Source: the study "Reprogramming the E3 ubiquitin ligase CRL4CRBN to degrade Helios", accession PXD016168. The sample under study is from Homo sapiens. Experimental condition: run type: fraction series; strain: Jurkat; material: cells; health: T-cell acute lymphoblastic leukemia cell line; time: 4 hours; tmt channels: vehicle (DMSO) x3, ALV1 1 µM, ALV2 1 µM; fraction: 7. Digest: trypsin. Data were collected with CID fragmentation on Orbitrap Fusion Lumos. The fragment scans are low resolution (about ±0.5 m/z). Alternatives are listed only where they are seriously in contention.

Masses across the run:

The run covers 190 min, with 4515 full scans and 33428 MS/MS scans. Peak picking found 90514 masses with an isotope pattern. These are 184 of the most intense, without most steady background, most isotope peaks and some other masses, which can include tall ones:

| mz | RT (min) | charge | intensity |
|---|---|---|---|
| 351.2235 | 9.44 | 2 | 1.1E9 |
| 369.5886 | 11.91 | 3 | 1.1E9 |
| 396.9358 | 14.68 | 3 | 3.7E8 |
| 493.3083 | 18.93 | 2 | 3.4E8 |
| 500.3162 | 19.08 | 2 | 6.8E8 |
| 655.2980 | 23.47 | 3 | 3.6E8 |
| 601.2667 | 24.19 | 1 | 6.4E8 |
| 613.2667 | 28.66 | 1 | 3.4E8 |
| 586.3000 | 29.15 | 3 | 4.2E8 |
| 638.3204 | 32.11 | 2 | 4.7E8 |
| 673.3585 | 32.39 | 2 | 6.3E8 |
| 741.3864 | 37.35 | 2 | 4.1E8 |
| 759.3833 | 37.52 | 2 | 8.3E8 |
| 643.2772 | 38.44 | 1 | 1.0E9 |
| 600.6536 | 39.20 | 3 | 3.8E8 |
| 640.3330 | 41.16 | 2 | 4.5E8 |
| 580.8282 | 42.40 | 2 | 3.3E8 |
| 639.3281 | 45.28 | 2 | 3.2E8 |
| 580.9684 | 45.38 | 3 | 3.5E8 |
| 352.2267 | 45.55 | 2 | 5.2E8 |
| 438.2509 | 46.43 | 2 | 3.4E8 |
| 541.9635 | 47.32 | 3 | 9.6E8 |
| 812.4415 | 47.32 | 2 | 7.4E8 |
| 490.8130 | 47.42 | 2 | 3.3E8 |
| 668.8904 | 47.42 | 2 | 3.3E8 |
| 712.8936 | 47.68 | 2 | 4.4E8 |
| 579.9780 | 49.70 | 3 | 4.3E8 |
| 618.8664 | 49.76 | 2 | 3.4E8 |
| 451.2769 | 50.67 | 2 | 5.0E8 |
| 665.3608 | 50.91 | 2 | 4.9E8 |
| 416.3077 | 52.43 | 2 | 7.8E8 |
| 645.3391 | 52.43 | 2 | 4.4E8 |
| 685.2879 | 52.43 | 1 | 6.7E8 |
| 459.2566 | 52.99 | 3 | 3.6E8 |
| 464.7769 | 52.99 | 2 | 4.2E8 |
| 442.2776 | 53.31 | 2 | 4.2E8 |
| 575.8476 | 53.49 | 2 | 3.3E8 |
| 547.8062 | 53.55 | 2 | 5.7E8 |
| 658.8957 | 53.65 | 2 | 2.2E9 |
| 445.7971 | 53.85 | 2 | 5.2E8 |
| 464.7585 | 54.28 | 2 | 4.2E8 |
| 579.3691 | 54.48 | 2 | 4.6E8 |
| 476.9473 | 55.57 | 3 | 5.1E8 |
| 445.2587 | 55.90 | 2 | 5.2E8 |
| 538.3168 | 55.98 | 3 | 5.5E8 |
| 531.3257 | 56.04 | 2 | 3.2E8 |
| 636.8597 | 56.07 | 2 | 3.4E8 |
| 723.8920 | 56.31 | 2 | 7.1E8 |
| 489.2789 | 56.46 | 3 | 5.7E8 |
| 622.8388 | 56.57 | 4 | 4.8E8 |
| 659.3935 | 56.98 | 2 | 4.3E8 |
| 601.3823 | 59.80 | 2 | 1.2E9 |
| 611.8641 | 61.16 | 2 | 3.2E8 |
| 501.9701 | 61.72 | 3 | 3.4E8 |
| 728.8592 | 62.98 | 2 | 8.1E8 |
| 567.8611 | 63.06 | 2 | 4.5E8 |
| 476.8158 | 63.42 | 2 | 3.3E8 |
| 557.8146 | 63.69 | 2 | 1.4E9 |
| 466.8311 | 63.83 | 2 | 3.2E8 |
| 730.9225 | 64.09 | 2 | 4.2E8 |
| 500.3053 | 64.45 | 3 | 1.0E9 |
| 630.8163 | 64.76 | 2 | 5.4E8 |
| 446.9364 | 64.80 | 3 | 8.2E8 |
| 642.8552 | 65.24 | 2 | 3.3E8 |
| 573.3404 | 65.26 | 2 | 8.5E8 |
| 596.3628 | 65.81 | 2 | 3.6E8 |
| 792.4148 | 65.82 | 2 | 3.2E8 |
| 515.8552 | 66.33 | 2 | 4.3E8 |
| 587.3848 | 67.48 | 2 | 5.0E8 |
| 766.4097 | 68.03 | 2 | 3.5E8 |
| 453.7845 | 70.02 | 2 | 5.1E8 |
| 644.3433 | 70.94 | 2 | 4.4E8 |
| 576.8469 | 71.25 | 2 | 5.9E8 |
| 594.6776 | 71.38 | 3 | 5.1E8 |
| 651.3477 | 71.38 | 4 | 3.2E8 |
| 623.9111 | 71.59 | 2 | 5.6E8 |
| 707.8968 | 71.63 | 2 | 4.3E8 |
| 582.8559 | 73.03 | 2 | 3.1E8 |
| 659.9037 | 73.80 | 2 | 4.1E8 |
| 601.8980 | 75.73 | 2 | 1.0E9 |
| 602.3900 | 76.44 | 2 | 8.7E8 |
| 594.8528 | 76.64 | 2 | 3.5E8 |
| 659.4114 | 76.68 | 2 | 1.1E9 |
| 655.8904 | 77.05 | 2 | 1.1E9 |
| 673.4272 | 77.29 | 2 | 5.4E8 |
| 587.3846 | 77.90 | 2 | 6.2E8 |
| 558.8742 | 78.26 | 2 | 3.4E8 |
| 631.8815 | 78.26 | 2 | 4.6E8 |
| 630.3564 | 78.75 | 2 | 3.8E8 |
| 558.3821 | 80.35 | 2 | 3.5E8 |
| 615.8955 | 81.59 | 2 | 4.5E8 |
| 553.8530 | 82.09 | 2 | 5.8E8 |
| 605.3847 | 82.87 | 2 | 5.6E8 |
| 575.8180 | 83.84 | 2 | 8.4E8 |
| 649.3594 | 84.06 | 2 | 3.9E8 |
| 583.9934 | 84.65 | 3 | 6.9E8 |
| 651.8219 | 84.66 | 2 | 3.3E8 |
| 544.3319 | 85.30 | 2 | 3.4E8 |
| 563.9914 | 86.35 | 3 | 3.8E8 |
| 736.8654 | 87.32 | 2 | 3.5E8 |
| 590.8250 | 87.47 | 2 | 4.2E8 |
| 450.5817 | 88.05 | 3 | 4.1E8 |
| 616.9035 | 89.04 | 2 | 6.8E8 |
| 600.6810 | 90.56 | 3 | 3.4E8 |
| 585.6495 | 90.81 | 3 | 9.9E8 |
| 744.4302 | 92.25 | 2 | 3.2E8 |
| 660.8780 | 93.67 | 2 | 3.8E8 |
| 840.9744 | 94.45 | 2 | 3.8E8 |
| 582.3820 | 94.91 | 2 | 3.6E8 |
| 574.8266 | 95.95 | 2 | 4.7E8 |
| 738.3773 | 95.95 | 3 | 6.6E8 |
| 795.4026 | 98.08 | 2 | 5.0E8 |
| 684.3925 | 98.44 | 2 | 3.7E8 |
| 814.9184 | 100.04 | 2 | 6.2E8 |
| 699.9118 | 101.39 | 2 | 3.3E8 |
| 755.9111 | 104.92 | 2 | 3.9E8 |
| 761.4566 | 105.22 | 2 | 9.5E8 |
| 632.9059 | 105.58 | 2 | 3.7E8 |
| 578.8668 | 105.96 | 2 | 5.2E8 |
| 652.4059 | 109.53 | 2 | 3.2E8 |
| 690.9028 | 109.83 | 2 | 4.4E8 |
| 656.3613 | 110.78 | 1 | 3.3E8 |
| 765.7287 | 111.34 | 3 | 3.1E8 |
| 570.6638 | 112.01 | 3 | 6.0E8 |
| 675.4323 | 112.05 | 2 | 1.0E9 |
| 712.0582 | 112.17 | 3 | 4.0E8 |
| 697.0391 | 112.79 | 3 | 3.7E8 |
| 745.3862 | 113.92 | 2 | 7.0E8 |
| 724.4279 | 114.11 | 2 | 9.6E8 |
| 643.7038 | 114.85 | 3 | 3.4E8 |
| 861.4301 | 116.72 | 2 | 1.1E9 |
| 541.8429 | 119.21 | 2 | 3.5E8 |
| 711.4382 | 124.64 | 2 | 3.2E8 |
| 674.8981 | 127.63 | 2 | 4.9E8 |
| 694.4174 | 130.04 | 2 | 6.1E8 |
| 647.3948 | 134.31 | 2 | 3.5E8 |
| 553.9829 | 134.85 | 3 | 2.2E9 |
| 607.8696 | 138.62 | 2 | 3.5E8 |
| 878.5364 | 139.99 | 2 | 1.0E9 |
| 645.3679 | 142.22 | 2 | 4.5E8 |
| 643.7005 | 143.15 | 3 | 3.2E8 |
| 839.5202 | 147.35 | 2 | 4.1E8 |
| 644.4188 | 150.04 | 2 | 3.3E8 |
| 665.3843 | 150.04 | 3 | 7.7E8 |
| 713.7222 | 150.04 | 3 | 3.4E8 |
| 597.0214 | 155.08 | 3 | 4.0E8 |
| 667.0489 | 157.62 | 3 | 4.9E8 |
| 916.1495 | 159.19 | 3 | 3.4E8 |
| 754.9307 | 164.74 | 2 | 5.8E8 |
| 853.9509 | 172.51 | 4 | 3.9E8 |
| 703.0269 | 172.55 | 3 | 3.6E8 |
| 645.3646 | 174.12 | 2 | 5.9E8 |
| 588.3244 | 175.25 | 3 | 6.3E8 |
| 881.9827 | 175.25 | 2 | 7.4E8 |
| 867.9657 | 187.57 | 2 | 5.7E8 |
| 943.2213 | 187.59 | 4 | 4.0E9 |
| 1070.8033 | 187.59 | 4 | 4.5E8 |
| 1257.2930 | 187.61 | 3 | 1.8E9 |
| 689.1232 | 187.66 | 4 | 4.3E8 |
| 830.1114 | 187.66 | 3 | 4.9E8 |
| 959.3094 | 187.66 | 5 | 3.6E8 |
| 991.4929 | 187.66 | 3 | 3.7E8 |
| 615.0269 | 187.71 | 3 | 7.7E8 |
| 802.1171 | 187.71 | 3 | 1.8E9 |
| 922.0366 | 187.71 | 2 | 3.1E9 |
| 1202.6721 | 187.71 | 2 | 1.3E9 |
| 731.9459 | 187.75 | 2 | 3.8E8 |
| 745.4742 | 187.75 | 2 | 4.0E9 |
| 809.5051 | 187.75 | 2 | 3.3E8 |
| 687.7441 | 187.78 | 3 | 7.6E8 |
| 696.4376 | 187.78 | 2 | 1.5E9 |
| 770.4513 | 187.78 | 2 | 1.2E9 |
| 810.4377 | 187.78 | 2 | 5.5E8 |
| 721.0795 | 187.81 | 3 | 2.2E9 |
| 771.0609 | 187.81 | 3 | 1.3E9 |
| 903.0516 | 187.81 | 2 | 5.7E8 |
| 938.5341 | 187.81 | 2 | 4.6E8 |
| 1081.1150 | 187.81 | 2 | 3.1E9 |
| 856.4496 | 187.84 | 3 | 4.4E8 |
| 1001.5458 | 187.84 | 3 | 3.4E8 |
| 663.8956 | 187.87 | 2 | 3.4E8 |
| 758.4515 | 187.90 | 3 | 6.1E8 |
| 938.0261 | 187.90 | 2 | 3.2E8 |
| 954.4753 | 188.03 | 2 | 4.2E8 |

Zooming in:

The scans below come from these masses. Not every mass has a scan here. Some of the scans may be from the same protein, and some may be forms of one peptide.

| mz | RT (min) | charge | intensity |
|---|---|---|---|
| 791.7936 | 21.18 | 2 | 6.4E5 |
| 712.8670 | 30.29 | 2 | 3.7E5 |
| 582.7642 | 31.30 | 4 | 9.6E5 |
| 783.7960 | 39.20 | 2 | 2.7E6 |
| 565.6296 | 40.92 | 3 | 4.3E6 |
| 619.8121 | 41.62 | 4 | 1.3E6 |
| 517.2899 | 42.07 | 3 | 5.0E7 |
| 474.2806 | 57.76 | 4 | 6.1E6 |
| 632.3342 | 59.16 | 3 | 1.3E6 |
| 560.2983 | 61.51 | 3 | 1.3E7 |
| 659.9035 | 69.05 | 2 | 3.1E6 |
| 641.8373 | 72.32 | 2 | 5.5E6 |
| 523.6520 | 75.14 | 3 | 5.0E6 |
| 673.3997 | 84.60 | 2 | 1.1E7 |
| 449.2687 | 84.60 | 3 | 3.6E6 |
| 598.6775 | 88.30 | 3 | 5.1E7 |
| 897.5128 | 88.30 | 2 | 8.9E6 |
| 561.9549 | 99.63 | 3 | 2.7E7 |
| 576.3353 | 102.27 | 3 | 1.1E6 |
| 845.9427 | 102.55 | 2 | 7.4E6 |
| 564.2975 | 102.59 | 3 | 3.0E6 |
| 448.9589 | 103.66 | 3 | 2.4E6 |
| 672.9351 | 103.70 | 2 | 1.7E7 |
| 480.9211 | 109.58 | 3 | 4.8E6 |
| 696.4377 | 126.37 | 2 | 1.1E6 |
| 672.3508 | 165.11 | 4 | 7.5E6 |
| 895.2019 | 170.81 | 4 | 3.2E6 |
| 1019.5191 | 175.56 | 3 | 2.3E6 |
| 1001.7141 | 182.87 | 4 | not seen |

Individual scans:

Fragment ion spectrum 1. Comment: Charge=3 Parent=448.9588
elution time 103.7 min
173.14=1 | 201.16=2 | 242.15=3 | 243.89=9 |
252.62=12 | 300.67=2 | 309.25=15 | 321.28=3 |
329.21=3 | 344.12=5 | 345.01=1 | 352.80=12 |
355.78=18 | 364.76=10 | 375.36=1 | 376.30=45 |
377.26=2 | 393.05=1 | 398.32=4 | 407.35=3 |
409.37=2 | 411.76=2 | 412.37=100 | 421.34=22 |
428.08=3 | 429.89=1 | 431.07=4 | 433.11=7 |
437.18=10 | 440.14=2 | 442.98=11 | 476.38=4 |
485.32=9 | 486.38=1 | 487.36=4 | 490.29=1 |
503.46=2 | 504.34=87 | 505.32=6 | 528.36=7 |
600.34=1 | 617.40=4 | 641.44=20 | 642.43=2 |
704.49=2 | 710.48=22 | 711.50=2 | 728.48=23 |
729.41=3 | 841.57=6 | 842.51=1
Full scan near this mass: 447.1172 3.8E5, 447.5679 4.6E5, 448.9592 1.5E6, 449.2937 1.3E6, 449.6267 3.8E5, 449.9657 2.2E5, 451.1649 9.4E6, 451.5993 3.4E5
Proposed peptide: [TMT6plex]-QGLLSLQK[TMT6plex]
Match confidence: high, 99%
Peak assignments:
376.30: y(1)
504.34: y(2)
252.62: y(2)++
617.40: y(3)
309.25: y(3)++
704.49: y(4)
352.80: y(4)++
528.36: b(3)
641.44: b(4)
321.28: b(4)++
728.48: b(5)
364.76: b(5)++
841.57: b(6)
421.34: b(6)++
487.36: y(2)-NH3
398.32: b(2)-NH3
710.48: b(5)-H2O
355.78: b(5)-H2O++
412.37: b(6)-H2O++
476.38: b(7)-H2O++
485.32: b(7)++ or y(7)-H2O++
442.98: p-H2O+++
377.26: y(1) M+1
505.32: y(2) M+1
642.43: b(4) M+1
711.50: b(5)-H2O M+1
729.41: b(5) M+1
842.51: b(6) M+1

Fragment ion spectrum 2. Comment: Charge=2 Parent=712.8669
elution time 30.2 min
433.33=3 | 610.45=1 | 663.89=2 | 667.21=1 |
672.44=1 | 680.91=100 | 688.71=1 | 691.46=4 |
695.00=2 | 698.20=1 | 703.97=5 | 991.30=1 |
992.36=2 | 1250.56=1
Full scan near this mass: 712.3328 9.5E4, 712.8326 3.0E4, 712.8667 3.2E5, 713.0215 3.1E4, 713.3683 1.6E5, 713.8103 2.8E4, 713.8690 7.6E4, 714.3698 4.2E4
Proposed peptide: [TMT6plex]-ESNM[Oxidation]STLLER
Match confidence: low, 60%
Other possibilities: something unlisted, low, 40%
Peak assignments:
433.33: y(7)++
1250.56: b(9)
703.97: p-H2O++

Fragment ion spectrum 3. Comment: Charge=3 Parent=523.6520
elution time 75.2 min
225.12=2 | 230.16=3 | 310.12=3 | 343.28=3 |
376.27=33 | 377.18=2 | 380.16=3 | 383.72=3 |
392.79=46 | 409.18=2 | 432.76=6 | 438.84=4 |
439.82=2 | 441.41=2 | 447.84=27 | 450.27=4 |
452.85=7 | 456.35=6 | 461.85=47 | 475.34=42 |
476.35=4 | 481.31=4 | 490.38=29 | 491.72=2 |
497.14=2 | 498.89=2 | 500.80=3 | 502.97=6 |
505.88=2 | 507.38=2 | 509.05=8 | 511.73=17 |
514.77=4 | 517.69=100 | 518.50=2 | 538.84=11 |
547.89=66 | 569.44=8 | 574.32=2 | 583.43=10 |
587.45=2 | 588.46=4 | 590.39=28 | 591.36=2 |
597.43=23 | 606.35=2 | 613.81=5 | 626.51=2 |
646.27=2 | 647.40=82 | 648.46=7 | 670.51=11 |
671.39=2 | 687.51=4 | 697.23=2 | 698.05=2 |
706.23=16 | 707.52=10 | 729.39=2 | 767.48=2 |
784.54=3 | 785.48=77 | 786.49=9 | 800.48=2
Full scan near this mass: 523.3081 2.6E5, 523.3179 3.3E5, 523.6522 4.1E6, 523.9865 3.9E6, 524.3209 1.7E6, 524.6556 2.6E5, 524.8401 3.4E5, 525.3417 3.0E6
Proposed peptide: [TMT6plex]-ILLTDHGDVK[TMT6plex]
Match confidence: high, 99%
Peak assignments:
376.27: y(1)
475.34: y(2)
590.39: y(3)
647.40: y(4)
784.54: y(5)
392.79: y(5)++
450.27: y(6)++
500.80: y(7)++
613.81: y(9)++
343.28: b(1)
456.35: b(2)
569.44: b(3)
670.51: b(4)
785.48: b(5)
461.85: b(6)++
490.38: b(7)++
547.89: b(8)++
597.43: b(9)++
538.84: b(8)-H2O++
517.69: p-H2O+++
377.18: y(1) M+1
476.35: y(2) M+1
591.36: y(3) M+1
648.46: y(4) M+1
671.39: b(4) M+1
786.49: b(5) M+1

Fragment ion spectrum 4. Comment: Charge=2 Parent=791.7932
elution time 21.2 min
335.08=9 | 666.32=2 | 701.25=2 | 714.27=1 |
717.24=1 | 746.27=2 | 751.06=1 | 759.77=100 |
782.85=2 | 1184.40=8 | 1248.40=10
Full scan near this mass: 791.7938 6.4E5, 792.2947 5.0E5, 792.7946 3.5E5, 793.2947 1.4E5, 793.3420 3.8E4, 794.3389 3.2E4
Proposed peptide: [TMT6plex]-FC[Carbamidomethyl]EM[Oxidation]C[Carbamidomethyl]C[Carbamidomethyl]DC[Carbamidomethyl]R
Match confidence: fairly high, 90%
Peak assignments:
335.08: y(2)
666.32: b(3)
1248.40: b(7)
782.85: p-H2O++

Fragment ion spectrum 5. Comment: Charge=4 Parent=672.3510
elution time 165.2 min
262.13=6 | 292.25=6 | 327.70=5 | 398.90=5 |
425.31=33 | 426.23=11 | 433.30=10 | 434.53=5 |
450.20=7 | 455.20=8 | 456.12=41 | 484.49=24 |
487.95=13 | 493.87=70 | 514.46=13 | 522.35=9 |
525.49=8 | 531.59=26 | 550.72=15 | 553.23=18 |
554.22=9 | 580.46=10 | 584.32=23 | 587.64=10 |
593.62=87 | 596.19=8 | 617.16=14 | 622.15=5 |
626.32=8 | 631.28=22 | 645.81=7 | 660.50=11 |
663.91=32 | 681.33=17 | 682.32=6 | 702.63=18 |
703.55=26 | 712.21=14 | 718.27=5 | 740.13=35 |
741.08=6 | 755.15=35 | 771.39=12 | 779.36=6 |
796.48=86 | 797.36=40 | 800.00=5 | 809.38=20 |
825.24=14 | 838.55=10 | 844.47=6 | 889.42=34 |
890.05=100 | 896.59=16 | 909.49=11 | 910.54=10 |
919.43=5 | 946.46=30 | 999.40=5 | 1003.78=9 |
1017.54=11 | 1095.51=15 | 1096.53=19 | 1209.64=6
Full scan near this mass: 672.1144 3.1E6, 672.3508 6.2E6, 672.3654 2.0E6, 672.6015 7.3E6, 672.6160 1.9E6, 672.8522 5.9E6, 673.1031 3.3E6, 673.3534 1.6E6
Proposed peptide: [TMT6plex]-ESHATLVFHNLLGEIDQQYSR
Match confidence: high, 99%
Peak assignments:
262.13: y(2)
425.31: y(3)
553.23: y(4)
681.33: y(5)
398.90: y(6)++
909.49: y(7)
455.20: y(7)++
1095.51: y(9)
718.27: y(12)++
292.25: b(3)++
327.70: b(4)++
484.49: b(7)++
456.12: b(10)+++
740.13: b(11)++
493.87: b(11)+++
531.59: b(12)+++
825.24: b(13)++
889.42: b(14)++
593.62: b(14)+++
946.46: b(15)++
631.28: b(15)+++
1003.78: b(16)++
712.21: b(17)+++
809.38: b(19)+++
779.36: y(6)-NH3
1096.53: b(8)-H2O
626.32: b(9)++ or a(4)
755.15: b(5) or b(18)+++
796.48: y(6) or b(12)++
426.23: y(3) M+1
682.32: y(5) M+1

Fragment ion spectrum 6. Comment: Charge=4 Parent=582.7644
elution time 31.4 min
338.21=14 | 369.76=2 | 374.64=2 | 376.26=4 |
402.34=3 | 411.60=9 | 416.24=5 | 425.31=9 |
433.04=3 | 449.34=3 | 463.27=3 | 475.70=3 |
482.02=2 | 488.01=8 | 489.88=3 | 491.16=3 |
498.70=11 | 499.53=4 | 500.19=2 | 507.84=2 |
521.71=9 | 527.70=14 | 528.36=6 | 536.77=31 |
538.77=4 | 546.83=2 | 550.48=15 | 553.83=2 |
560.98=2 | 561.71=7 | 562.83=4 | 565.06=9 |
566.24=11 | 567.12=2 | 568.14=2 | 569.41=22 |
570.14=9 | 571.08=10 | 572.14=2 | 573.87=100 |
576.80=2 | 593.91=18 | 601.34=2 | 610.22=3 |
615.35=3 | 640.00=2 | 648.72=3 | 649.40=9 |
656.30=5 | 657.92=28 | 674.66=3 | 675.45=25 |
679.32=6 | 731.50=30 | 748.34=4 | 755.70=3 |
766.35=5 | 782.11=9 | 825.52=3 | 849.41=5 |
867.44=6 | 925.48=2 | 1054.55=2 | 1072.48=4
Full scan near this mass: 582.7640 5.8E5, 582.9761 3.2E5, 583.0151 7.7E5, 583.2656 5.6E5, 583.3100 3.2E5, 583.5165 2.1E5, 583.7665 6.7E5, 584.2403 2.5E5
Proposed peptide: [TMT6plex]-YGDGGSTFQ[Deamidated]STTGHC[Carbamidomethyl]VHMR
Match confidence: medium, 75%
Other possibilities: [TMT6plex]-YGDGGSTFQSTTGHC[Carbamidomethyl]VHMR[Deamidated], very low, 10%; something unlisted, very low, 15%
Peak assignments, taking the likeliest candidate:
657.92: y(11)++
731.50: y(12)++
782.11: y(13)++
521.71: y(13)+++
825.52: y(14)++
565.06: b(3)
679.32: b(5)
766.35: b(6)
867.44: b(7)
748.34: b(6)-H2O
849.41: b(7)-H2O
425.31: y(3)-H2O or b(7)-H2O++

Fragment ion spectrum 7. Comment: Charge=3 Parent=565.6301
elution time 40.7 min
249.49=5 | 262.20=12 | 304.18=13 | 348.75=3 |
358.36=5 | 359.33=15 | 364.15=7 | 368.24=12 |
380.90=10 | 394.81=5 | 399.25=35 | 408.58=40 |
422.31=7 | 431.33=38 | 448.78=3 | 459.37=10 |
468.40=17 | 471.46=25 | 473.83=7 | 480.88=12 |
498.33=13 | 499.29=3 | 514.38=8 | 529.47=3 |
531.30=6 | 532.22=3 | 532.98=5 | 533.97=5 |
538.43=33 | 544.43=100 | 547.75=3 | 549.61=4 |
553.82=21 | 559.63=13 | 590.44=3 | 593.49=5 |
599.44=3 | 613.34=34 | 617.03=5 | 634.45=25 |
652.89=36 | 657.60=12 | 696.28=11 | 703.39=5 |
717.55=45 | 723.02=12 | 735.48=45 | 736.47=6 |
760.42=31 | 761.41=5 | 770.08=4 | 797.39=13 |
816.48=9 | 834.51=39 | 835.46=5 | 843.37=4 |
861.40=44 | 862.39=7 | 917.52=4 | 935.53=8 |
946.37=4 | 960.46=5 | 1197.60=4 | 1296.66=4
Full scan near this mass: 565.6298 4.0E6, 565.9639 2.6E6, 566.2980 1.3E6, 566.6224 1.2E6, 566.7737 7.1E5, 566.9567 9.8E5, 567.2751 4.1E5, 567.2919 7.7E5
Proposed peptide: [TMT6plex]-QLYTVTM[Oxidation]DVHSR
Match confidence: high, 99%
Peak assignments:
262.20: y(2)
399.25: y(3)
498.33: y(4)
613.34: y(5)
760.42: y(6)
380.90: y(6)++
861.40: y(7)
431.33: y(7)++
960.46: y(8)
480.88: y(8)++
531.30: y(9)++
358.36: b(1)
471.46: b(2)
634.45: b(3)
735.48: b(4)
368.24: b(4)++
834.51: b(5)
935.53: b(6)
468.40: b(6)++
1197.60: b(8)
599.44: b(8)++
1296.66: b(9)
717.55: b(10)++
422.31: y(7)-H2O++
816.48: b(5)-H2O
917.52: b(6)-H2O
459.37: b(6)-H2O++
532.98: b(7)-H2O++
590.44: b(8)-H2O++
559.63: p-H2O+++
499.29: y(4) M+1
736.47: b(4) M+1
761.41: y(6) M+1
835.46: b(5) M+1
862.39: y(7) M+1

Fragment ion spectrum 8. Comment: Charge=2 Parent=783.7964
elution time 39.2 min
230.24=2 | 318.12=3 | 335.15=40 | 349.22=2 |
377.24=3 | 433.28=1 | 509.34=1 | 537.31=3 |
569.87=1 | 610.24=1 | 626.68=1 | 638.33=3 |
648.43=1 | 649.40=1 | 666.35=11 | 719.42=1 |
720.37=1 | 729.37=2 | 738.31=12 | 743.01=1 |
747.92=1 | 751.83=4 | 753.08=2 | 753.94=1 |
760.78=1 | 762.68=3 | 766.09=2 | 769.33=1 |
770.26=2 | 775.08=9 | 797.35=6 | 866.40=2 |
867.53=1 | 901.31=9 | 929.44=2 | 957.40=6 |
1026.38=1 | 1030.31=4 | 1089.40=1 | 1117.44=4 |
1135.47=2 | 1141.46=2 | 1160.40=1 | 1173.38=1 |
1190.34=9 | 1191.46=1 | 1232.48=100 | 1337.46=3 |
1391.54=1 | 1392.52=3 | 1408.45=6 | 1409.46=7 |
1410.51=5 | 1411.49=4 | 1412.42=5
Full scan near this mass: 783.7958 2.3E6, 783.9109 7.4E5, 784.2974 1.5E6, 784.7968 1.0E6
Compared with scan 4, the neutral mass is about 15.99 Da lighter. The peaks in common include scan 4's b(3) and y(2). Shifted by that mass: scan 4's b(7) to 1232.48.
Proposed peptide: [TMT6plex]-FC[Carbamidomethyl]EMC[Carbamidomethyl]C[Carbamidomethyl]DC[Carbamidomethyl]R
Match confidence: high, 99%
Peak assignments:
335.15: y(2)
770.26: y(5)
901.31: y(6)
1030.31: y(7)
1190.34: y(8)
377.24: b(1)
537.31: b(2)
666.35: b(3)
797.35: b(4)
957.40: b(5)
1117.44: b(6)
1232.48: b(7)
1392.52: b(8)
318.12: y(2)-NH3
349.22: a(1)
509.34: a(2)
638.33: a(3)
929.44: a(5)
775.08: p-H2O++
1191.46: y(8) M+1

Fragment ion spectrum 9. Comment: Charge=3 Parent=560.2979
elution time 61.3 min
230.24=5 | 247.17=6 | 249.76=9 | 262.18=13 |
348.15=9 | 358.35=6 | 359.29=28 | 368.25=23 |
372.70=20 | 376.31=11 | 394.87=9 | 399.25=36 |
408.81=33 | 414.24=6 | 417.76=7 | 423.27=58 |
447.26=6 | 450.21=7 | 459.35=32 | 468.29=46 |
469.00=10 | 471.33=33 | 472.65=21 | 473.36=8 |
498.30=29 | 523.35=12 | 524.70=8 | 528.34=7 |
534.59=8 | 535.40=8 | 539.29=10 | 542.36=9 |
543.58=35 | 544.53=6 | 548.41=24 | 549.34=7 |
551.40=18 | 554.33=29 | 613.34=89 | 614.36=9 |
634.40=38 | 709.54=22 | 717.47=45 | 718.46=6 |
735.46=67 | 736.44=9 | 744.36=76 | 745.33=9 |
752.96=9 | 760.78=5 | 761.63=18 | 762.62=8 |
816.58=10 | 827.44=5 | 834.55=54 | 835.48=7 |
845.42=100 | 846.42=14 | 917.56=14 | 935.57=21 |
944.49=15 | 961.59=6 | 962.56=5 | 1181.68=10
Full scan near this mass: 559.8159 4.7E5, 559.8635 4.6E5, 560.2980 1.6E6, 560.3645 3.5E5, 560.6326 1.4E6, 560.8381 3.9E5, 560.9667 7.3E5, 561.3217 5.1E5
Compared with scan 7, the neutral mass is about 16.00 Da lighter. The peaks in common include scan 7's b(4)++, b(5), b(6), b(6)++, y(2), y(3), y(4) and y(5). Shifted by that mass, divided by the ion's charge: that scan's b(8) to 1181.68, b(10)++ to 709.54, y(6) to 744.36, y(6)++ to 372.70, y(7) to 845.42.
Proposed peptide: [TMT6plex]-QLYTVTMDVHSR
Match confidence: high, 99%
Peak assignments:
262.18: y(2)
399.25: y(3)
498.30: y(4)
249.76: y(4)++
613.34: y(5)
744.36: y(6)
372.70: y(6)++
845.42: y(7)
423.27: y(7)++
944.49: y(8)
472.65: y(8)++
523.35: y(9)++
358.35: b(1)
471.33: b(2)
634.40: b(3)
735.46: b(4)
368.25: b(4)++
834.55: b(5)
417.76: b(5)++
935.57: b(6)
468.29: b(6)++
1181.68: b(8)
709.54: b(10)++
752.96: b(11)++
827.44: y(7)-H2O
414.24: y(7)-H2O++
717.47: b(4)-H2O
816.58: b(5)-H2O
917.56: b(6)-H2O
459.35: b(6)-H2O++
554.33: p-H2O+++
614.36: y(5) M+1
736.44: b(4) M+1
745.33: y(6) M+1
835.48: b(5) M+1
846.42: y(7) M+1

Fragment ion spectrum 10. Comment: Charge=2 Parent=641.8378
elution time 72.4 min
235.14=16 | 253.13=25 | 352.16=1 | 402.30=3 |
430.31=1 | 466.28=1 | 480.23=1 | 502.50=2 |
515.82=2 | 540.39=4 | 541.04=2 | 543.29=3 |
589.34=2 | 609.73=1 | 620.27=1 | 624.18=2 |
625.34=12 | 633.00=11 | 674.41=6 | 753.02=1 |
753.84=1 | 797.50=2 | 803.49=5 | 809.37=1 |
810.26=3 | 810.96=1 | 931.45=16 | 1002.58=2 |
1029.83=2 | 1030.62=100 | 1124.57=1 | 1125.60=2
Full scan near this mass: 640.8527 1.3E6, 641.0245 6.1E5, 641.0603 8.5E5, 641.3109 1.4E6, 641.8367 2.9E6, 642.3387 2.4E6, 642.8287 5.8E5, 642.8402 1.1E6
Proposed peptide: [TMT6plex]-AELMEQVPH
Match confidence: high, 99%
Peak assignments:
253.13: y(2)
430.31: b(2)
543.29: b(3)
674.41: b(4)
803.49: b(5)
931.45: b(6)
1030.62: b(7)
235.14: y(2)-H2O
402.30: a(2)
1002.58: a(7)
633.00: p-H2O++

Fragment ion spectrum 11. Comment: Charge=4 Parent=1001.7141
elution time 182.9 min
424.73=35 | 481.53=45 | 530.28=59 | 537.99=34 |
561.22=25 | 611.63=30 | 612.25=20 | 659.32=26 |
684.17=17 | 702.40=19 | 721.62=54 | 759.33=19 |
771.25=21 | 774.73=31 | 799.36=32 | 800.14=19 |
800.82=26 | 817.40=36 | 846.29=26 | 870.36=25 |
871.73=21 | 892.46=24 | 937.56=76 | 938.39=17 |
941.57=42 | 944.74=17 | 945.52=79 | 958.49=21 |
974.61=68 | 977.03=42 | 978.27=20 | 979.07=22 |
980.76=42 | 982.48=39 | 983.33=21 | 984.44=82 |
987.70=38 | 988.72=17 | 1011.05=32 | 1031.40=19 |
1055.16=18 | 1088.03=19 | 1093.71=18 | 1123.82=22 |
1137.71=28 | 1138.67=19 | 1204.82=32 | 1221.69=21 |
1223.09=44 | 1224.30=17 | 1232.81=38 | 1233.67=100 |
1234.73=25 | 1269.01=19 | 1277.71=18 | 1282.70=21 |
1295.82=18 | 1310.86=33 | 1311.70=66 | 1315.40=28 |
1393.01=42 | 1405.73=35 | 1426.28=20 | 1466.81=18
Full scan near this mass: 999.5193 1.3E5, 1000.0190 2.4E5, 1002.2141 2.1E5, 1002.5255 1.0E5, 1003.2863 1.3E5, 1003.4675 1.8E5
Proposed peptide: [TMT6plex]-SSC[Carbamidomethyl]HFLLFYGVGC[Carbamidomethyl]DIPSSGNTSQMSMDHEELLR
Match confidence: fairly high, 90%
Peak assignments:
530.28: y(4)
659.32: y(5)
1123.82: y(20)++
1232.81: y(22)++
1310.86: y(24)++
424.73: b(5)++
481.53: b(6)++
537.99: b(7)++
1221.69: b(8)
611.63: b(8)++
721.62: b(10)++
771.25: b(11)++
799.36: b(12)++

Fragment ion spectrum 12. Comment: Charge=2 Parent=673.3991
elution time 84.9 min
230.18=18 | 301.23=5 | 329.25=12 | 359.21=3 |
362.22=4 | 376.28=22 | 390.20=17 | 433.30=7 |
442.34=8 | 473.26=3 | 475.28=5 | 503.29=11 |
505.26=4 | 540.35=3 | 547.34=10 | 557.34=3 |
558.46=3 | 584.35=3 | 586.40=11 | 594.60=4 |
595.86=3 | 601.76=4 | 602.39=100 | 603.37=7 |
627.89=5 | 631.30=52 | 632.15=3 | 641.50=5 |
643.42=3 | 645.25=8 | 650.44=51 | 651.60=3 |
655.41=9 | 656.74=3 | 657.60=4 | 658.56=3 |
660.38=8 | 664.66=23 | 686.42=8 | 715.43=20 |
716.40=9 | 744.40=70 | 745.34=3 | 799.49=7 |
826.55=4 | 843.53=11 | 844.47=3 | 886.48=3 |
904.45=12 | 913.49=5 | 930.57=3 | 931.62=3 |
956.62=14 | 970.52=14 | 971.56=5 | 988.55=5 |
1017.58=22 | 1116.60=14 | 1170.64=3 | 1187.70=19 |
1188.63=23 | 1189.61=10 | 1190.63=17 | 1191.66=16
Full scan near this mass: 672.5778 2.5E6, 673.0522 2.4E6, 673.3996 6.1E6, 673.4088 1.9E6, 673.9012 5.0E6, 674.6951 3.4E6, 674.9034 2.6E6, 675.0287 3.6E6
Proposed peptide: [TMT6plex]-C[Carbamidomethyl]LQIPEK[TMT6plex]
Match confidence: high, 99%
Peak assignments:
376.28: y(1)
505.26: y(2)
602.39: y(3)
715.43: y(4)
843.53: y(5)
956.62: y(6)
390.20: b(1)
503.29: b(2)
631.30: b(3)
744.40: b(4)
970.52: b(6)
359.21: y(1)-NH3
584.35: y(3)-H2O
826.55: y(5)-NH3
362.22: a(1)
475.28: a(2)
664.66: p-H2O++
632.15: b(3) M+1
716.40: y(4) M+1
745.34: b(4) M+1
844.47: y(5) M+1
971.56: b(6) M+1

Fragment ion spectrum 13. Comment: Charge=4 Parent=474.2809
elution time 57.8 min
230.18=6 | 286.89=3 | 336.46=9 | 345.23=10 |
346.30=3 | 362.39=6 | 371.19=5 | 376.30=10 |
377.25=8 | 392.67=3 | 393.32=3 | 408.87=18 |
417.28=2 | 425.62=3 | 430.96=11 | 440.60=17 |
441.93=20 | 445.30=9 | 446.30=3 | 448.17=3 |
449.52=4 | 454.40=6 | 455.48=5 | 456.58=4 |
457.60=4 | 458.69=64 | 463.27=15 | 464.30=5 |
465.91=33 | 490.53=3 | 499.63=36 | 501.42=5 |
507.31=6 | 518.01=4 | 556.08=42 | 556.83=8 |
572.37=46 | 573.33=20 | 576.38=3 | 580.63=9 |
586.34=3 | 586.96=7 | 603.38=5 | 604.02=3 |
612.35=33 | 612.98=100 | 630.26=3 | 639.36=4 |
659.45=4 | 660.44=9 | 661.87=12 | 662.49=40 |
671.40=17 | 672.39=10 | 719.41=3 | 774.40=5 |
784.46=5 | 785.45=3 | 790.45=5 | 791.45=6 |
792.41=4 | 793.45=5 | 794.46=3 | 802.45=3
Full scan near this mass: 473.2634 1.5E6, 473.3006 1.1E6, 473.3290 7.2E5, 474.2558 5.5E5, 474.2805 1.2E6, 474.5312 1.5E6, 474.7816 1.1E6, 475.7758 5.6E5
Proposed peptide: [TMT6plex]-DQVVILHHM[Oxidation]LSK[TMT6plex]
Match confidence: high, 99%
Peak assignments:
376.30: y(1)
463.27: y(2)
576.38: y(3)
430.96: y(5)++
499.63: y(6)++
556.08: y(7)++
612.35: y(8)++
408.87: y(8)+++
661.87: y(9)++
441.93: y(9)+++
345.23: b(1)
572.37: b(3)
671.40: b(4)
336.46: b(4)++
784.46: b(5)
586.34: b(8)++
440.60: b(9)+++ or b(6)-H2O++
445.30: a(2) or y(2)-H2O
464.30: y(2) M+1
573.33: b(3) M+1
785.45: b(5) M+1

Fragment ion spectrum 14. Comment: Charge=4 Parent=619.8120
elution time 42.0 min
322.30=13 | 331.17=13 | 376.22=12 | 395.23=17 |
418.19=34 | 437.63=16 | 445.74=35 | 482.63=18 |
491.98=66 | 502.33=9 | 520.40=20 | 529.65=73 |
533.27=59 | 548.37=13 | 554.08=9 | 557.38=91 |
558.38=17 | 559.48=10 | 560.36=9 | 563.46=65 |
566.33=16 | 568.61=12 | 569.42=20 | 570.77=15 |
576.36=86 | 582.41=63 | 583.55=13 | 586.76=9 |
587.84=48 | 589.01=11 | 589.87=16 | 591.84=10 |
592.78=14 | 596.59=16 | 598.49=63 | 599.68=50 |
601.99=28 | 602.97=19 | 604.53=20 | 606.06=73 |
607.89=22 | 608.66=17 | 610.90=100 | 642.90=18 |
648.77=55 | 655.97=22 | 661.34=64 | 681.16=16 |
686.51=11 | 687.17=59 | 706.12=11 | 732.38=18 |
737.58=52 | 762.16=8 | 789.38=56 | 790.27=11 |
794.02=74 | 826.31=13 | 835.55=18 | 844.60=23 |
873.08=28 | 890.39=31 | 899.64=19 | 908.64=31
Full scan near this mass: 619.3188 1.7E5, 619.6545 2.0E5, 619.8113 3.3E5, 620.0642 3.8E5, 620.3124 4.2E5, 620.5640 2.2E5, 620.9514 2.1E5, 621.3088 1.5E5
Proposed peptide: [TMT6plex]-MTSHPVHQYYLTGAQDGSVR
Match confidence: high, 99%
Peak assignments:
418.19: y(4)
533.27: y(5)
661.34: y(6)
331.17: y(6)++
732.38: y(7)
789.38: y(8)
395.23: y(8)++
890.39: y(9)
445.74: y(9)++
502.33: y(10)++
655.97: b(9)++
737.58: b(10)++
794.02: b(11)++
844.60: b(12)++
563.46: b(12)+++
873.08: b(13)++
908.64: b(14)++
687.17: b(16)+++
835.55: b(12)-H2O++
790.27: y(8) M+1

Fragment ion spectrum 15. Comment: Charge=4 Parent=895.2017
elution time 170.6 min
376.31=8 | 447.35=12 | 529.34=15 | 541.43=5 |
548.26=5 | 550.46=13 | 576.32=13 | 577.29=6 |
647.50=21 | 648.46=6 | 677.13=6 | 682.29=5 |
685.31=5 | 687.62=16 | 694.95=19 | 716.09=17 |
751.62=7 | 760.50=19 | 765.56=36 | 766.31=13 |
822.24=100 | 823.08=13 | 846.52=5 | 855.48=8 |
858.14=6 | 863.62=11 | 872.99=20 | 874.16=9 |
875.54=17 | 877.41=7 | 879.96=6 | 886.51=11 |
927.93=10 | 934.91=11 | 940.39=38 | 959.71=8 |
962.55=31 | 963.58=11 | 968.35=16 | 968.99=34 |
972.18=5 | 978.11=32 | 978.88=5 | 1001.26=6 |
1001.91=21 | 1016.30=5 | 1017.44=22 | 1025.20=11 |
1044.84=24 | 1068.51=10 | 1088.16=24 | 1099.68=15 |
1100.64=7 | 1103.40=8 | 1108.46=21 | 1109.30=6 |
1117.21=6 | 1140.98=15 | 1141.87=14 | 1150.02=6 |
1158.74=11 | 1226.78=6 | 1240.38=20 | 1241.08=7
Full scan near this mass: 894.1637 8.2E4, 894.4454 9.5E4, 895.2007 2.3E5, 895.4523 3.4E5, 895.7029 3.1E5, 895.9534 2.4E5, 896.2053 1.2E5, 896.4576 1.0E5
Proposed peptide: not identified

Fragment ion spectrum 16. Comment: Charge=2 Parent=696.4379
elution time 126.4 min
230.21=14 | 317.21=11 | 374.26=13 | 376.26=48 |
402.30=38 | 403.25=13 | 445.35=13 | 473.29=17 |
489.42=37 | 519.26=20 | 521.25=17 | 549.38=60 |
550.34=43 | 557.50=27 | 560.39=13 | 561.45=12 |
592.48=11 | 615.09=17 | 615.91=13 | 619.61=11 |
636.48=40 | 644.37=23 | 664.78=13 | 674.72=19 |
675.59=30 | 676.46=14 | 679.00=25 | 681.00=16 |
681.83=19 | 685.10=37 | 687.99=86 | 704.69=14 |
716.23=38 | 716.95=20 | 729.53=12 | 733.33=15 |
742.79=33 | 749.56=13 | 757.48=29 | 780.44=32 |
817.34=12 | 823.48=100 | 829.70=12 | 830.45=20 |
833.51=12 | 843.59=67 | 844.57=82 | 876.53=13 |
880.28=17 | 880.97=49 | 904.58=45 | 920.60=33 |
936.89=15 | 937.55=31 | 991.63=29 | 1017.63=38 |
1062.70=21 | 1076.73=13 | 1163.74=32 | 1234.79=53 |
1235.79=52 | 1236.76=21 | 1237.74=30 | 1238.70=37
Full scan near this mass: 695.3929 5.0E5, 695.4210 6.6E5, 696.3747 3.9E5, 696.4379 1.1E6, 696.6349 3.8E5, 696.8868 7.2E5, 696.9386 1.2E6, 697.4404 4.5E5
Proposed peptide: [TMT6plex]-TAFPSVALK[TMT6plex]
Match confidence: high, 99%
Peak assignments:
376.26: y(1)
489.42: y(2)
560.39: y(3)
843.59: y(6)
402.30: b(2)
549.38: b(3)
733.33: b(5)
729.53: y(5)-NH3
374.26: a(2)
403.25: b(2) M+1

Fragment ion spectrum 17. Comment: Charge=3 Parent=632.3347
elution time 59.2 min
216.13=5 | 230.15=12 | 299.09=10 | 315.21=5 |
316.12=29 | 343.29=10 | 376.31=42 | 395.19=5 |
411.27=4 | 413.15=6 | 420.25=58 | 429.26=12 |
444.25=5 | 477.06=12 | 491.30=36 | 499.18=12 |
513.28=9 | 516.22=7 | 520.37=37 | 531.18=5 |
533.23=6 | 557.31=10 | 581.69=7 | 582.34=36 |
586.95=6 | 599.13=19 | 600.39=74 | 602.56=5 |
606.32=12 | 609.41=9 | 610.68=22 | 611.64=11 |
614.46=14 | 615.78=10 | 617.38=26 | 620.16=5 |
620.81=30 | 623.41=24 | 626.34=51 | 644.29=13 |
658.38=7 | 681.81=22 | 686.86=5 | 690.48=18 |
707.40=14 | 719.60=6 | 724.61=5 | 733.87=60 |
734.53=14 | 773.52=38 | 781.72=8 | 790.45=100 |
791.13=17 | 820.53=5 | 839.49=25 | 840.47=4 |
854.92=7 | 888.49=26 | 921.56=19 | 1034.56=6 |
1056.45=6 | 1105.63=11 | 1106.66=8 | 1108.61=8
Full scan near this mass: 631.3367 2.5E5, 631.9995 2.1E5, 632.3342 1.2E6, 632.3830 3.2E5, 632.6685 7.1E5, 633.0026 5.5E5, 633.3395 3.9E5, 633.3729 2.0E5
Proposed peptide: WELSQPDSIPQHTK[TMT6plex]
Match confidence: high, 99%
Peak assignments:
376.31: y(1)
614.46: y(3)
839.49: y(5)
520.37: y(7)++
690.48: y(10)++
733.87: y(11)++
790.45: y(12)++
854.92: y(13)++
316.12: b(2)
429.26: b(3)
516.22: b(4)
644.29: b(5)
1056.45: b(9)
617.38: y(9)-H2O++
477.06: y(6)++ or y(2)
840.47: y(5) M+1

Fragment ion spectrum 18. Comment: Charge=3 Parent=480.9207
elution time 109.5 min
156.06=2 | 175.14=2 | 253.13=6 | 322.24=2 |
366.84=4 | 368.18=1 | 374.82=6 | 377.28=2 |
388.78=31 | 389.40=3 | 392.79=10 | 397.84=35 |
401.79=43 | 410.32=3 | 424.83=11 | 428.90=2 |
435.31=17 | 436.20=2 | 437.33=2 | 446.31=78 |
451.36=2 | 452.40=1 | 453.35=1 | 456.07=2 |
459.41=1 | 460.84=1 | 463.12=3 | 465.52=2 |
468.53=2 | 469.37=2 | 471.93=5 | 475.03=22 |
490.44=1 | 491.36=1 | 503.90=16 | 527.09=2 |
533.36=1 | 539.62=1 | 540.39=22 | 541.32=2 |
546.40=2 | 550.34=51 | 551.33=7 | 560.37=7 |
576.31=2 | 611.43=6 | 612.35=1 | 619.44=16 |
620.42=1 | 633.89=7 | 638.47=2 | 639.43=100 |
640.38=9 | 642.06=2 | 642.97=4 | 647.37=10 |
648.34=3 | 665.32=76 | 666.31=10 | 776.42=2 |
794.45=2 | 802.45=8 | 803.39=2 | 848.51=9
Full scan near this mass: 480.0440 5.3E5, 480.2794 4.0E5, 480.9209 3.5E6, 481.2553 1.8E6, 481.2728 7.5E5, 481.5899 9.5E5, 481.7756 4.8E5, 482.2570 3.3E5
Proposed peptide: [TMT6plex]-FYVHN[Deamidated]DIFR
Match confidence: high, 99%
Peak assignments:
175.14: y(1)
322.24: y(2)
435.31: y(3)
550.34: y(4)
665.32: y(5)
802.45: y(6)
401.79: y(6)++
451.36: y(7)++
377.28: b(1)
540.39: b(2)
639.43: b(3)
388.78: b(4)++
446.31: b(5)++
503.90: b(6)++
560.37: b(7)++
633.89: b(8)++
647.37: y(5)-H2O
392.79: y(6)-H2O++
437.33: b(5)-H2O++
611.43: a(3)
475.03: p-H2O+++
436.20: y(3) M+1
541.32: b(2) M+1
640.38: b(3) M+1
666.31: y(5) M+1
803.39: y(6) M+1

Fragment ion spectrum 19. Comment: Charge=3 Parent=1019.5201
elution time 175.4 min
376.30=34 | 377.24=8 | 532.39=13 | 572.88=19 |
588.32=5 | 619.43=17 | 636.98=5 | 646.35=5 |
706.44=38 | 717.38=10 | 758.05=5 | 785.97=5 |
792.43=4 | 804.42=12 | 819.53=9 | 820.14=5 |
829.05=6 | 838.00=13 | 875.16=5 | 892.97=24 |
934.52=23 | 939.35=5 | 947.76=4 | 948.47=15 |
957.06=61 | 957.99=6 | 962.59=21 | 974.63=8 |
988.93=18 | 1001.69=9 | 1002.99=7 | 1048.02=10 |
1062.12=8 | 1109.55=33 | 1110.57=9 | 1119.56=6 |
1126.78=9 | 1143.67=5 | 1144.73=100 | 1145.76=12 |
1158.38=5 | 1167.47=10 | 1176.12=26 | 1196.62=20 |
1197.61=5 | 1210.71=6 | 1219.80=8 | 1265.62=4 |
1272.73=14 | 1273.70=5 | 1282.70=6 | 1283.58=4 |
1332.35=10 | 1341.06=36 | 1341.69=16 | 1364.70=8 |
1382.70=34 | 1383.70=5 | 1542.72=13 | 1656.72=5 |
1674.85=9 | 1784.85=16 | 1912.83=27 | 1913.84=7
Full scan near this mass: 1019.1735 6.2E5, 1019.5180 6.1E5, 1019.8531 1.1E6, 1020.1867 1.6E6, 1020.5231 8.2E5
Proposed peptide: [TMT6plex]-EWTASSAFSSVC[Carbamidomethyl]NQQPLDLSSGVK[TMT6plex]
Match confidence: high, 99%
Peak assignments:
376.30: y(1)
532.39: y(3)
619.43: y(4)
706.44: y(5)
819.53: y(6)
934.52: y(7)
1144.73: y(9)
572.88: y(9)++
1272.73: y(10)
636.98: y(10)++
758.05: y(12)++
1674.85: y(13)
838.00: y(13)++
974.63: y(16)++
1048.02: y(17)++
646.35: b(3)
717.38: b(4)
804.42: b(5)
962.59: b(7)
1109.55: b(8)
1196.62: b(9)
1382.70: b(11)
1542.72: b(12)
1656.72: b(13)
1784.85: b(14)
892.97: b(14)++
1912.83: b(15)
957.06: b(15)++
1062.12: b(17)++
1119.56: b(18)++
1176.12: b(19)++
1219.80: b(20)++
1341.06: b(23)++
1265.62: b(10)-H2O
1364.70: b(11)-H2O
820.14: b(13)-H2O++
1210.71: b(20)-H2O++
1282.70: b(22)-H2O++
1332.35: b(23)-H2O++
1126.78: y(9)-H2O or y(19)++
377.24: y(1) M+1
1110.57: b(8) M+1
1145.76: y(9) M+1
1197.61: b(9) M+1
1273.70: y(10) M+1
1383.70: b(11) M+1
1913.84: b(15) M+1

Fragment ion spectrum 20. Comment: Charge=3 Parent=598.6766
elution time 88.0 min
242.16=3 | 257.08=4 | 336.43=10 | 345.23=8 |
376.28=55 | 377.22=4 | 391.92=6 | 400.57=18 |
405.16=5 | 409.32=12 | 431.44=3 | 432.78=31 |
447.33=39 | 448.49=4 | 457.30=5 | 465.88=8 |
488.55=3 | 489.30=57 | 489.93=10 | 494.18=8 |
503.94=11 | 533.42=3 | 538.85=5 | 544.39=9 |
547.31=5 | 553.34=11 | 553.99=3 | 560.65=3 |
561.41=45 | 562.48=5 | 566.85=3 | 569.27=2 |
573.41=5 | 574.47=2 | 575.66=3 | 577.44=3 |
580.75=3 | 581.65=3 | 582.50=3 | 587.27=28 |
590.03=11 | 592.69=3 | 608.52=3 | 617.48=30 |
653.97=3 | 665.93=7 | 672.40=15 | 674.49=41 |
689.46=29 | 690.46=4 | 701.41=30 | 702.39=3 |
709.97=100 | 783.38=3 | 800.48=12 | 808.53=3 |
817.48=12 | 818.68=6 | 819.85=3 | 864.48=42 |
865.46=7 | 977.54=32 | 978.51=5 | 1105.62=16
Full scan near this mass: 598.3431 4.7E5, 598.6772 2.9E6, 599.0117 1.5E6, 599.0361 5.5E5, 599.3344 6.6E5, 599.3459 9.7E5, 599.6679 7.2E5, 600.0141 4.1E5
Proposed peptide: [TMT6plex]-ETLQYLQQNAK[TMT6plex]
Match confidence: high, 99%
Peak assignments:
376.28: y(1)
447.33: y(2)
561.41: y(3)
689.46: y(4)
345.23: y(4)++
817.48: y(5)
409.32: y(5)++
465.88: y(6)++
547.31: y(7)++
573.41: b(3)
701.41: b(4)
864.48: b(5)
432.78: b(5)++
977.54: b(6)
489.30: b(6)++
1105.62: b(7)
553.34: b(7)++
617.48: b(8)++
674.49: b(9)++
709.97: b(10)++
672.40: y(4)-NH3
800.48: y(5)-NH3
544.39: y(3)-NH3 or b(7)-H2O++
377.22: y(1) M+1
448.49: y(2) M+1
562.48: y(3) M+1
690.46: y(4) M+1
702.39: b(4) M+1
818.68: y(5) M+1
865.46: b(5) M+1
978.51: b(6) M+1

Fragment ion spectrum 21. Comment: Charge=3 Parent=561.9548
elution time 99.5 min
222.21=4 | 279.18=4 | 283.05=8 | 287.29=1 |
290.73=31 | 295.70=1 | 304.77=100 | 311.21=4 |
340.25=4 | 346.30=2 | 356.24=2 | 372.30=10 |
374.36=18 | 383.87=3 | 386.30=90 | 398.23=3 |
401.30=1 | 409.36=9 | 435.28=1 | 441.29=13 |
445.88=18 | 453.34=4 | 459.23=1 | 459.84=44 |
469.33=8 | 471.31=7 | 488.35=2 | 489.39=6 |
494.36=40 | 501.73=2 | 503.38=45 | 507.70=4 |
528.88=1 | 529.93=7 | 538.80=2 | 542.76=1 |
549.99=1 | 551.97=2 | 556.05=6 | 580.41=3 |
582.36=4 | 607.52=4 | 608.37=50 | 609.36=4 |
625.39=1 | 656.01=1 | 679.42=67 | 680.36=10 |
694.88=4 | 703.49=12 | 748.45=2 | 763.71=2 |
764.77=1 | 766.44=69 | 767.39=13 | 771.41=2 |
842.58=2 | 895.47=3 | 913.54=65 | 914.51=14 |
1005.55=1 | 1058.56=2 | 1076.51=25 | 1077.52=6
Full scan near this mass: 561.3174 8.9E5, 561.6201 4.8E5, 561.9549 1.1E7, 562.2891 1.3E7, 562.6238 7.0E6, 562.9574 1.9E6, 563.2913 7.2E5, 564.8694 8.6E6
Proposed peptide: [TMT6plex]-GSPHYFSPFRPY
Match confidence: high, 99%
Peak assignments:
279.18: y(2)
582.36: y(4)
679.42: y(5)
340.25: y(5)++
766.44: y(6)
383.87: y(6)++
913.54: y(7)
1076.51: y(8)
538.80: y(8)++
607.52: y(9)++
374.36: b(2)
471.31: b(3)
608.37: b(4)
304.77: b(4)++
771.41: b(5)
386.30: b(5)++
459.84: b(6)++
1005.55: b(7)
503.38: b(7)++
703.49: b(10)++
895.47: y(7)-H2O
529.93: y(8)-H2O++
453.34: b(3)-H2O
494.36: b(7)-H2O++
580.41: a(4)
556.05: p-H2O+++
609.36: b(4) M+1
680.36: y(5) M+1
767.39: y(6) M+1
914.51: y(7) M+1
1077.52: y(8) M+1

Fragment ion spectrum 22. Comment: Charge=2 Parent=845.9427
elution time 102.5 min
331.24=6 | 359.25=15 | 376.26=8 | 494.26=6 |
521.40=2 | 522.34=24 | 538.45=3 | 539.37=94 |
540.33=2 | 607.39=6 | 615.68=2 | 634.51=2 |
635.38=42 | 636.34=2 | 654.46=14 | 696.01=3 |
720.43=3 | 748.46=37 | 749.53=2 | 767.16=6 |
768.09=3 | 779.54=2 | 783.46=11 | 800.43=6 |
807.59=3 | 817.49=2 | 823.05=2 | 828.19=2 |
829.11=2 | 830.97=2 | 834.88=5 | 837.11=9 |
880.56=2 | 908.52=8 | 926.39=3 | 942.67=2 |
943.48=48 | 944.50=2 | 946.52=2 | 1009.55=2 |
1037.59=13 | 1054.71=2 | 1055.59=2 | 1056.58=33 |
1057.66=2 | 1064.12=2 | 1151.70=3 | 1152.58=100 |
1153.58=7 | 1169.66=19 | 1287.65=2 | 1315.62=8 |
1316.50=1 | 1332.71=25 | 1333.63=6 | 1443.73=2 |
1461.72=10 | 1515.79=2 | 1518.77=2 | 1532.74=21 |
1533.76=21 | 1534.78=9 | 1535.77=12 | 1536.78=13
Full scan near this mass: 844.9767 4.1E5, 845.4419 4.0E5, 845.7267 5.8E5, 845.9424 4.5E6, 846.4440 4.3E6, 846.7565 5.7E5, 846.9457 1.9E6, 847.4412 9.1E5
Proposed peptide: [TMT6plex]-EYLIC[Carbamidomethyl]EDYK[TMT6plex]
Match confidence: high, 99%
Peak assignments:
376.26: y(1)
539.37: y(2)
654.46: y(3)
783.46: y(4)
943.48: y(5)
1056.58: y(6)
1169.66: y(7)
1332.71: y(8)
359.25: b(1)
522.34: b(2)
635.38: b(3)
748.46: b(4)
908.52: b(5)
1037.59: b(6)
1152.58: b(7)
1315.62: b(8)
521.40: y(2)-H2O
926.39: y(5)-NH3
1151.70: y(7)-H2O
331.24: a(1)
494.26: a(2)
607.39: a(3)
720.43: a(4)
880.56: a(5)
837.11: p-H2O++
540.33: y(2) M+1
749.53: b(4) M+1
944.50: y(5) M+1
1057.66: y(6) M+1
1153.58: b(7) M+1
1316.50: b(8) M+1
1333.63: y(8) M+1

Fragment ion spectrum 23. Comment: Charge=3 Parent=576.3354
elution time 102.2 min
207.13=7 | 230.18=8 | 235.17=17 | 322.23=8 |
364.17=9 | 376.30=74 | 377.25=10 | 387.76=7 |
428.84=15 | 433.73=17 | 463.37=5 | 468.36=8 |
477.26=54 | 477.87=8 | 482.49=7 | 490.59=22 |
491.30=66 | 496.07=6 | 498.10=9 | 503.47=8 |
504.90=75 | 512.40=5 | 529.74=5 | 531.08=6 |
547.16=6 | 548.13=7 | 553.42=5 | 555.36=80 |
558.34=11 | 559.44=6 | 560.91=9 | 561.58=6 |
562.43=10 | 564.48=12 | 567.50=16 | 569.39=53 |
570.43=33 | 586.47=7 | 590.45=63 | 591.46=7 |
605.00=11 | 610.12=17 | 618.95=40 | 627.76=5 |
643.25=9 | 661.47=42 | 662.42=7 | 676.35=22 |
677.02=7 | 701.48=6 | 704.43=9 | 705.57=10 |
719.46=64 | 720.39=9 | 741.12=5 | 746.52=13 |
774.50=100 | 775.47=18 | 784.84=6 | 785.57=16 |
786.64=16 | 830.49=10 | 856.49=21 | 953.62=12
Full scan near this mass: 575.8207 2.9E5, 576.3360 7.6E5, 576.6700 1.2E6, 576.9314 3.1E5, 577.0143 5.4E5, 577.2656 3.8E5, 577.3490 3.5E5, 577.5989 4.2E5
Proposed peptide: [TMT6plex]-FIGNLPHEVDK[TMT6plex]
Match confidence: high, 99%
Peak assignments:
376.30: y(1)
491.30: y(2)
590.45: y(3)
719.46: y(4)
856.49: y(5)
428.84: y(5)++
953.62: y(6)
477.26: y(6)++
661.47: b(4)
774.50: b(5)
387.76: b(5)++
504.90: b(7)++
569.39: b(8)++
618.95: b(9)++
701.48: y(4)-H2O
468.36: y(6)-H2O++
676.35: b(10)++ or y(10)++
591.46: y(3) M+1
662.42: b(4) M+1
720.39: y(4) M+1
775.47: b(5) M+1

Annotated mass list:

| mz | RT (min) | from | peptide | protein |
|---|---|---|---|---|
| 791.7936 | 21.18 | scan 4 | [TMT6plex]-FC[Carbamidomethyl]EM[Oxidation]C[Carbamidomethyl]C[Carbamidomethyl]DC[Carbamidomethyl]R | PPP4R1 |
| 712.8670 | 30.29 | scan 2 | [TMT6plex]-ESNM[Oxidation]STLLER (uncertain) | BUB1B, if the peptide is right |
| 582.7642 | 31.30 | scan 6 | [TMT6plex]-YGDGGSTFQ[Deamidated]STTGHC[Carbamidomethyl]VHMR (site uncertain) | HNRNPH1 |
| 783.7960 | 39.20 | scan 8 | [TMT6plex]-FC[Carbamidomethyl]EMC[Carbamidomethyl]C[Carbamidomethyl]DC[Carbamidomethyl]R | PPP4R1 |
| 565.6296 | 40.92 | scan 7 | [TMT6plex]-QLYTVTM[Oxidation]DVHSR | NAT10 |
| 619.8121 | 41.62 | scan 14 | [TMT6plex]-MTSHPVHQYYLTGAQDGSVR | DMXL2 |
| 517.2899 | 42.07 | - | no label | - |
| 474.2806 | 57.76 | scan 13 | [TMT6plex]-DQVVILHHM[Oxidation]LSK[TMT6plex] | NAT10 |
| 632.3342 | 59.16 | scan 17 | WELSQPDSIPQHTK[TMT6plex] | NF1 |
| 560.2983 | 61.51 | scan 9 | [TMT6plex]-QLYTVTMDVHSR | NAT10 |
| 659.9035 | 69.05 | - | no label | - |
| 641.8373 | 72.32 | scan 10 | [TMT6plex]-AELMEQVPH | PPP4R1 |
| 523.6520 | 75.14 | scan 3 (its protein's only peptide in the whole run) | [TMT6plex]-ILLTDHGDVK[TMT6plex] | MAP4K5 (rests on one peptide) |
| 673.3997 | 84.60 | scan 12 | [TMT6plex]-C[Carbamidomethyl]LQIPEK[TMT6plex] | BUB1B |
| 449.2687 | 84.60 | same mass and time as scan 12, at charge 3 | [TMT6plex]-C[Carbamidomethyl]LQIPEK[TMT6plex] | BUB1B |
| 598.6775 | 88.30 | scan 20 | [TMT6plex]-ETLQYLQQNAK[TMT6plex] | TUBGCP2 |
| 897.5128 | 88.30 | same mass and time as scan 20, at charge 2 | [TMT6plex]-ETLQYLQQNAK[TMT6plex] | TUBGCP2 |
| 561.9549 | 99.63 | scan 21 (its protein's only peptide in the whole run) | [TMT6plex]-GSPHYFSPFRPY | SRSF9 (rests on one peptide) |
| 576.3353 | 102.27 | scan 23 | [TMT6plex]-FIGNLPHEVDK[TMT6plex] | G3BP1 |
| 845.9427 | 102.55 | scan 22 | [TMT6plex]-EYLIC[Carbamidomethyl]EDYK[TMT6plex] | BUB1B |
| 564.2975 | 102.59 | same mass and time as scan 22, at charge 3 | [TMT6plex]-EYLIC[Carbamidomethyl]EDYK[TMT6plex] | BUB1B |
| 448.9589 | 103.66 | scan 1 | [TMT6plex]-QGLLSLQK[TMT6plex] | TUBGCP2 |
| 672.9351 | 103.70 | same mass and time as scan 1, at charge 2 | [TMT6plex]-QGLLSLQK[TMT6plex] | TUBGCP2 |
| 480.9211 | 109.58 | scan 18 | [TMT6plex]-FYVHN[Deamidated]DIFR | G3BP1 |
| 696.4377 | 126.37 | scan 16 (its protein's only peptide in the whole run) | [TMT6plex]-TAFPSVALK[TMT6plex] | ZNF518B (rests on one peptide) |
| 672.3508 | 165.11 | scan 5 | [TMT6plex]-ESHATLVFHNLLGEIDQQYSR | STAT3 |
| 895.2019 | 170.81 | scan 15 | no label | - |
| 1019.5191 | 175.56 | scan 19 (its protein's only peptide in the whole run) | [TMT6plex]-EWTASSAFSSVC[Carbamidomethyl]NQQPLDLSSGVK[TMT6plex] | PRDM2 (rests on one peptide) |
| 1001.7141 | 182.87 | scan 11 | [TMT6plex]-SSC[Carbamidomethyl]HFLLFYGVGC[Carbamidomethyl]DIPSSGNTSQMSMDHEELLR | NF1 |

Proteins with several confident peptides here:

- Scans 1 and 20: 2 peptides of Gamma-tubulin complex component 2 (TUBGCP2, Q9BSJ2). These scans cover residues 93-103 and 316-323 of its 902 residues.
- Scans 4, 8 and 10: 2 peptides of Serine/threonine-protein phosphatase 4 regulatory subunit 1 (PPP4R1, Q8TF05). These scans cover residues 104-112 and 217-225 of its 950 residues.
- Scans 7, 9 and 13: 2 peptides of RNA cytidine acetyltransferase (NAT10, Q9H0A0). These scans cover residues 35-46 and 159-170 of its 1025 residues.
- Scans 11 and 17: 2 peptides of Neurofibromin (NF1, P21359). These scans cover residues 620-652 and 1831-1844 of its 2839 residues.
- Scans 12 and 22: 2 peptides of Mitotic checkpoint serine/threonine-protein kinase BUB1 beta (BUB1B, O60566). These scans cover residues 700-706 and 771-779 of its 1050 residues. Scan 2 may belong here too.
- Scans 18 and 23: 2 peptides of Ras GTPase-activating protein-binding protein 1 (G3BP1, Q13283). These scans cover residues 124-132 and 343-353 of its 466 residues.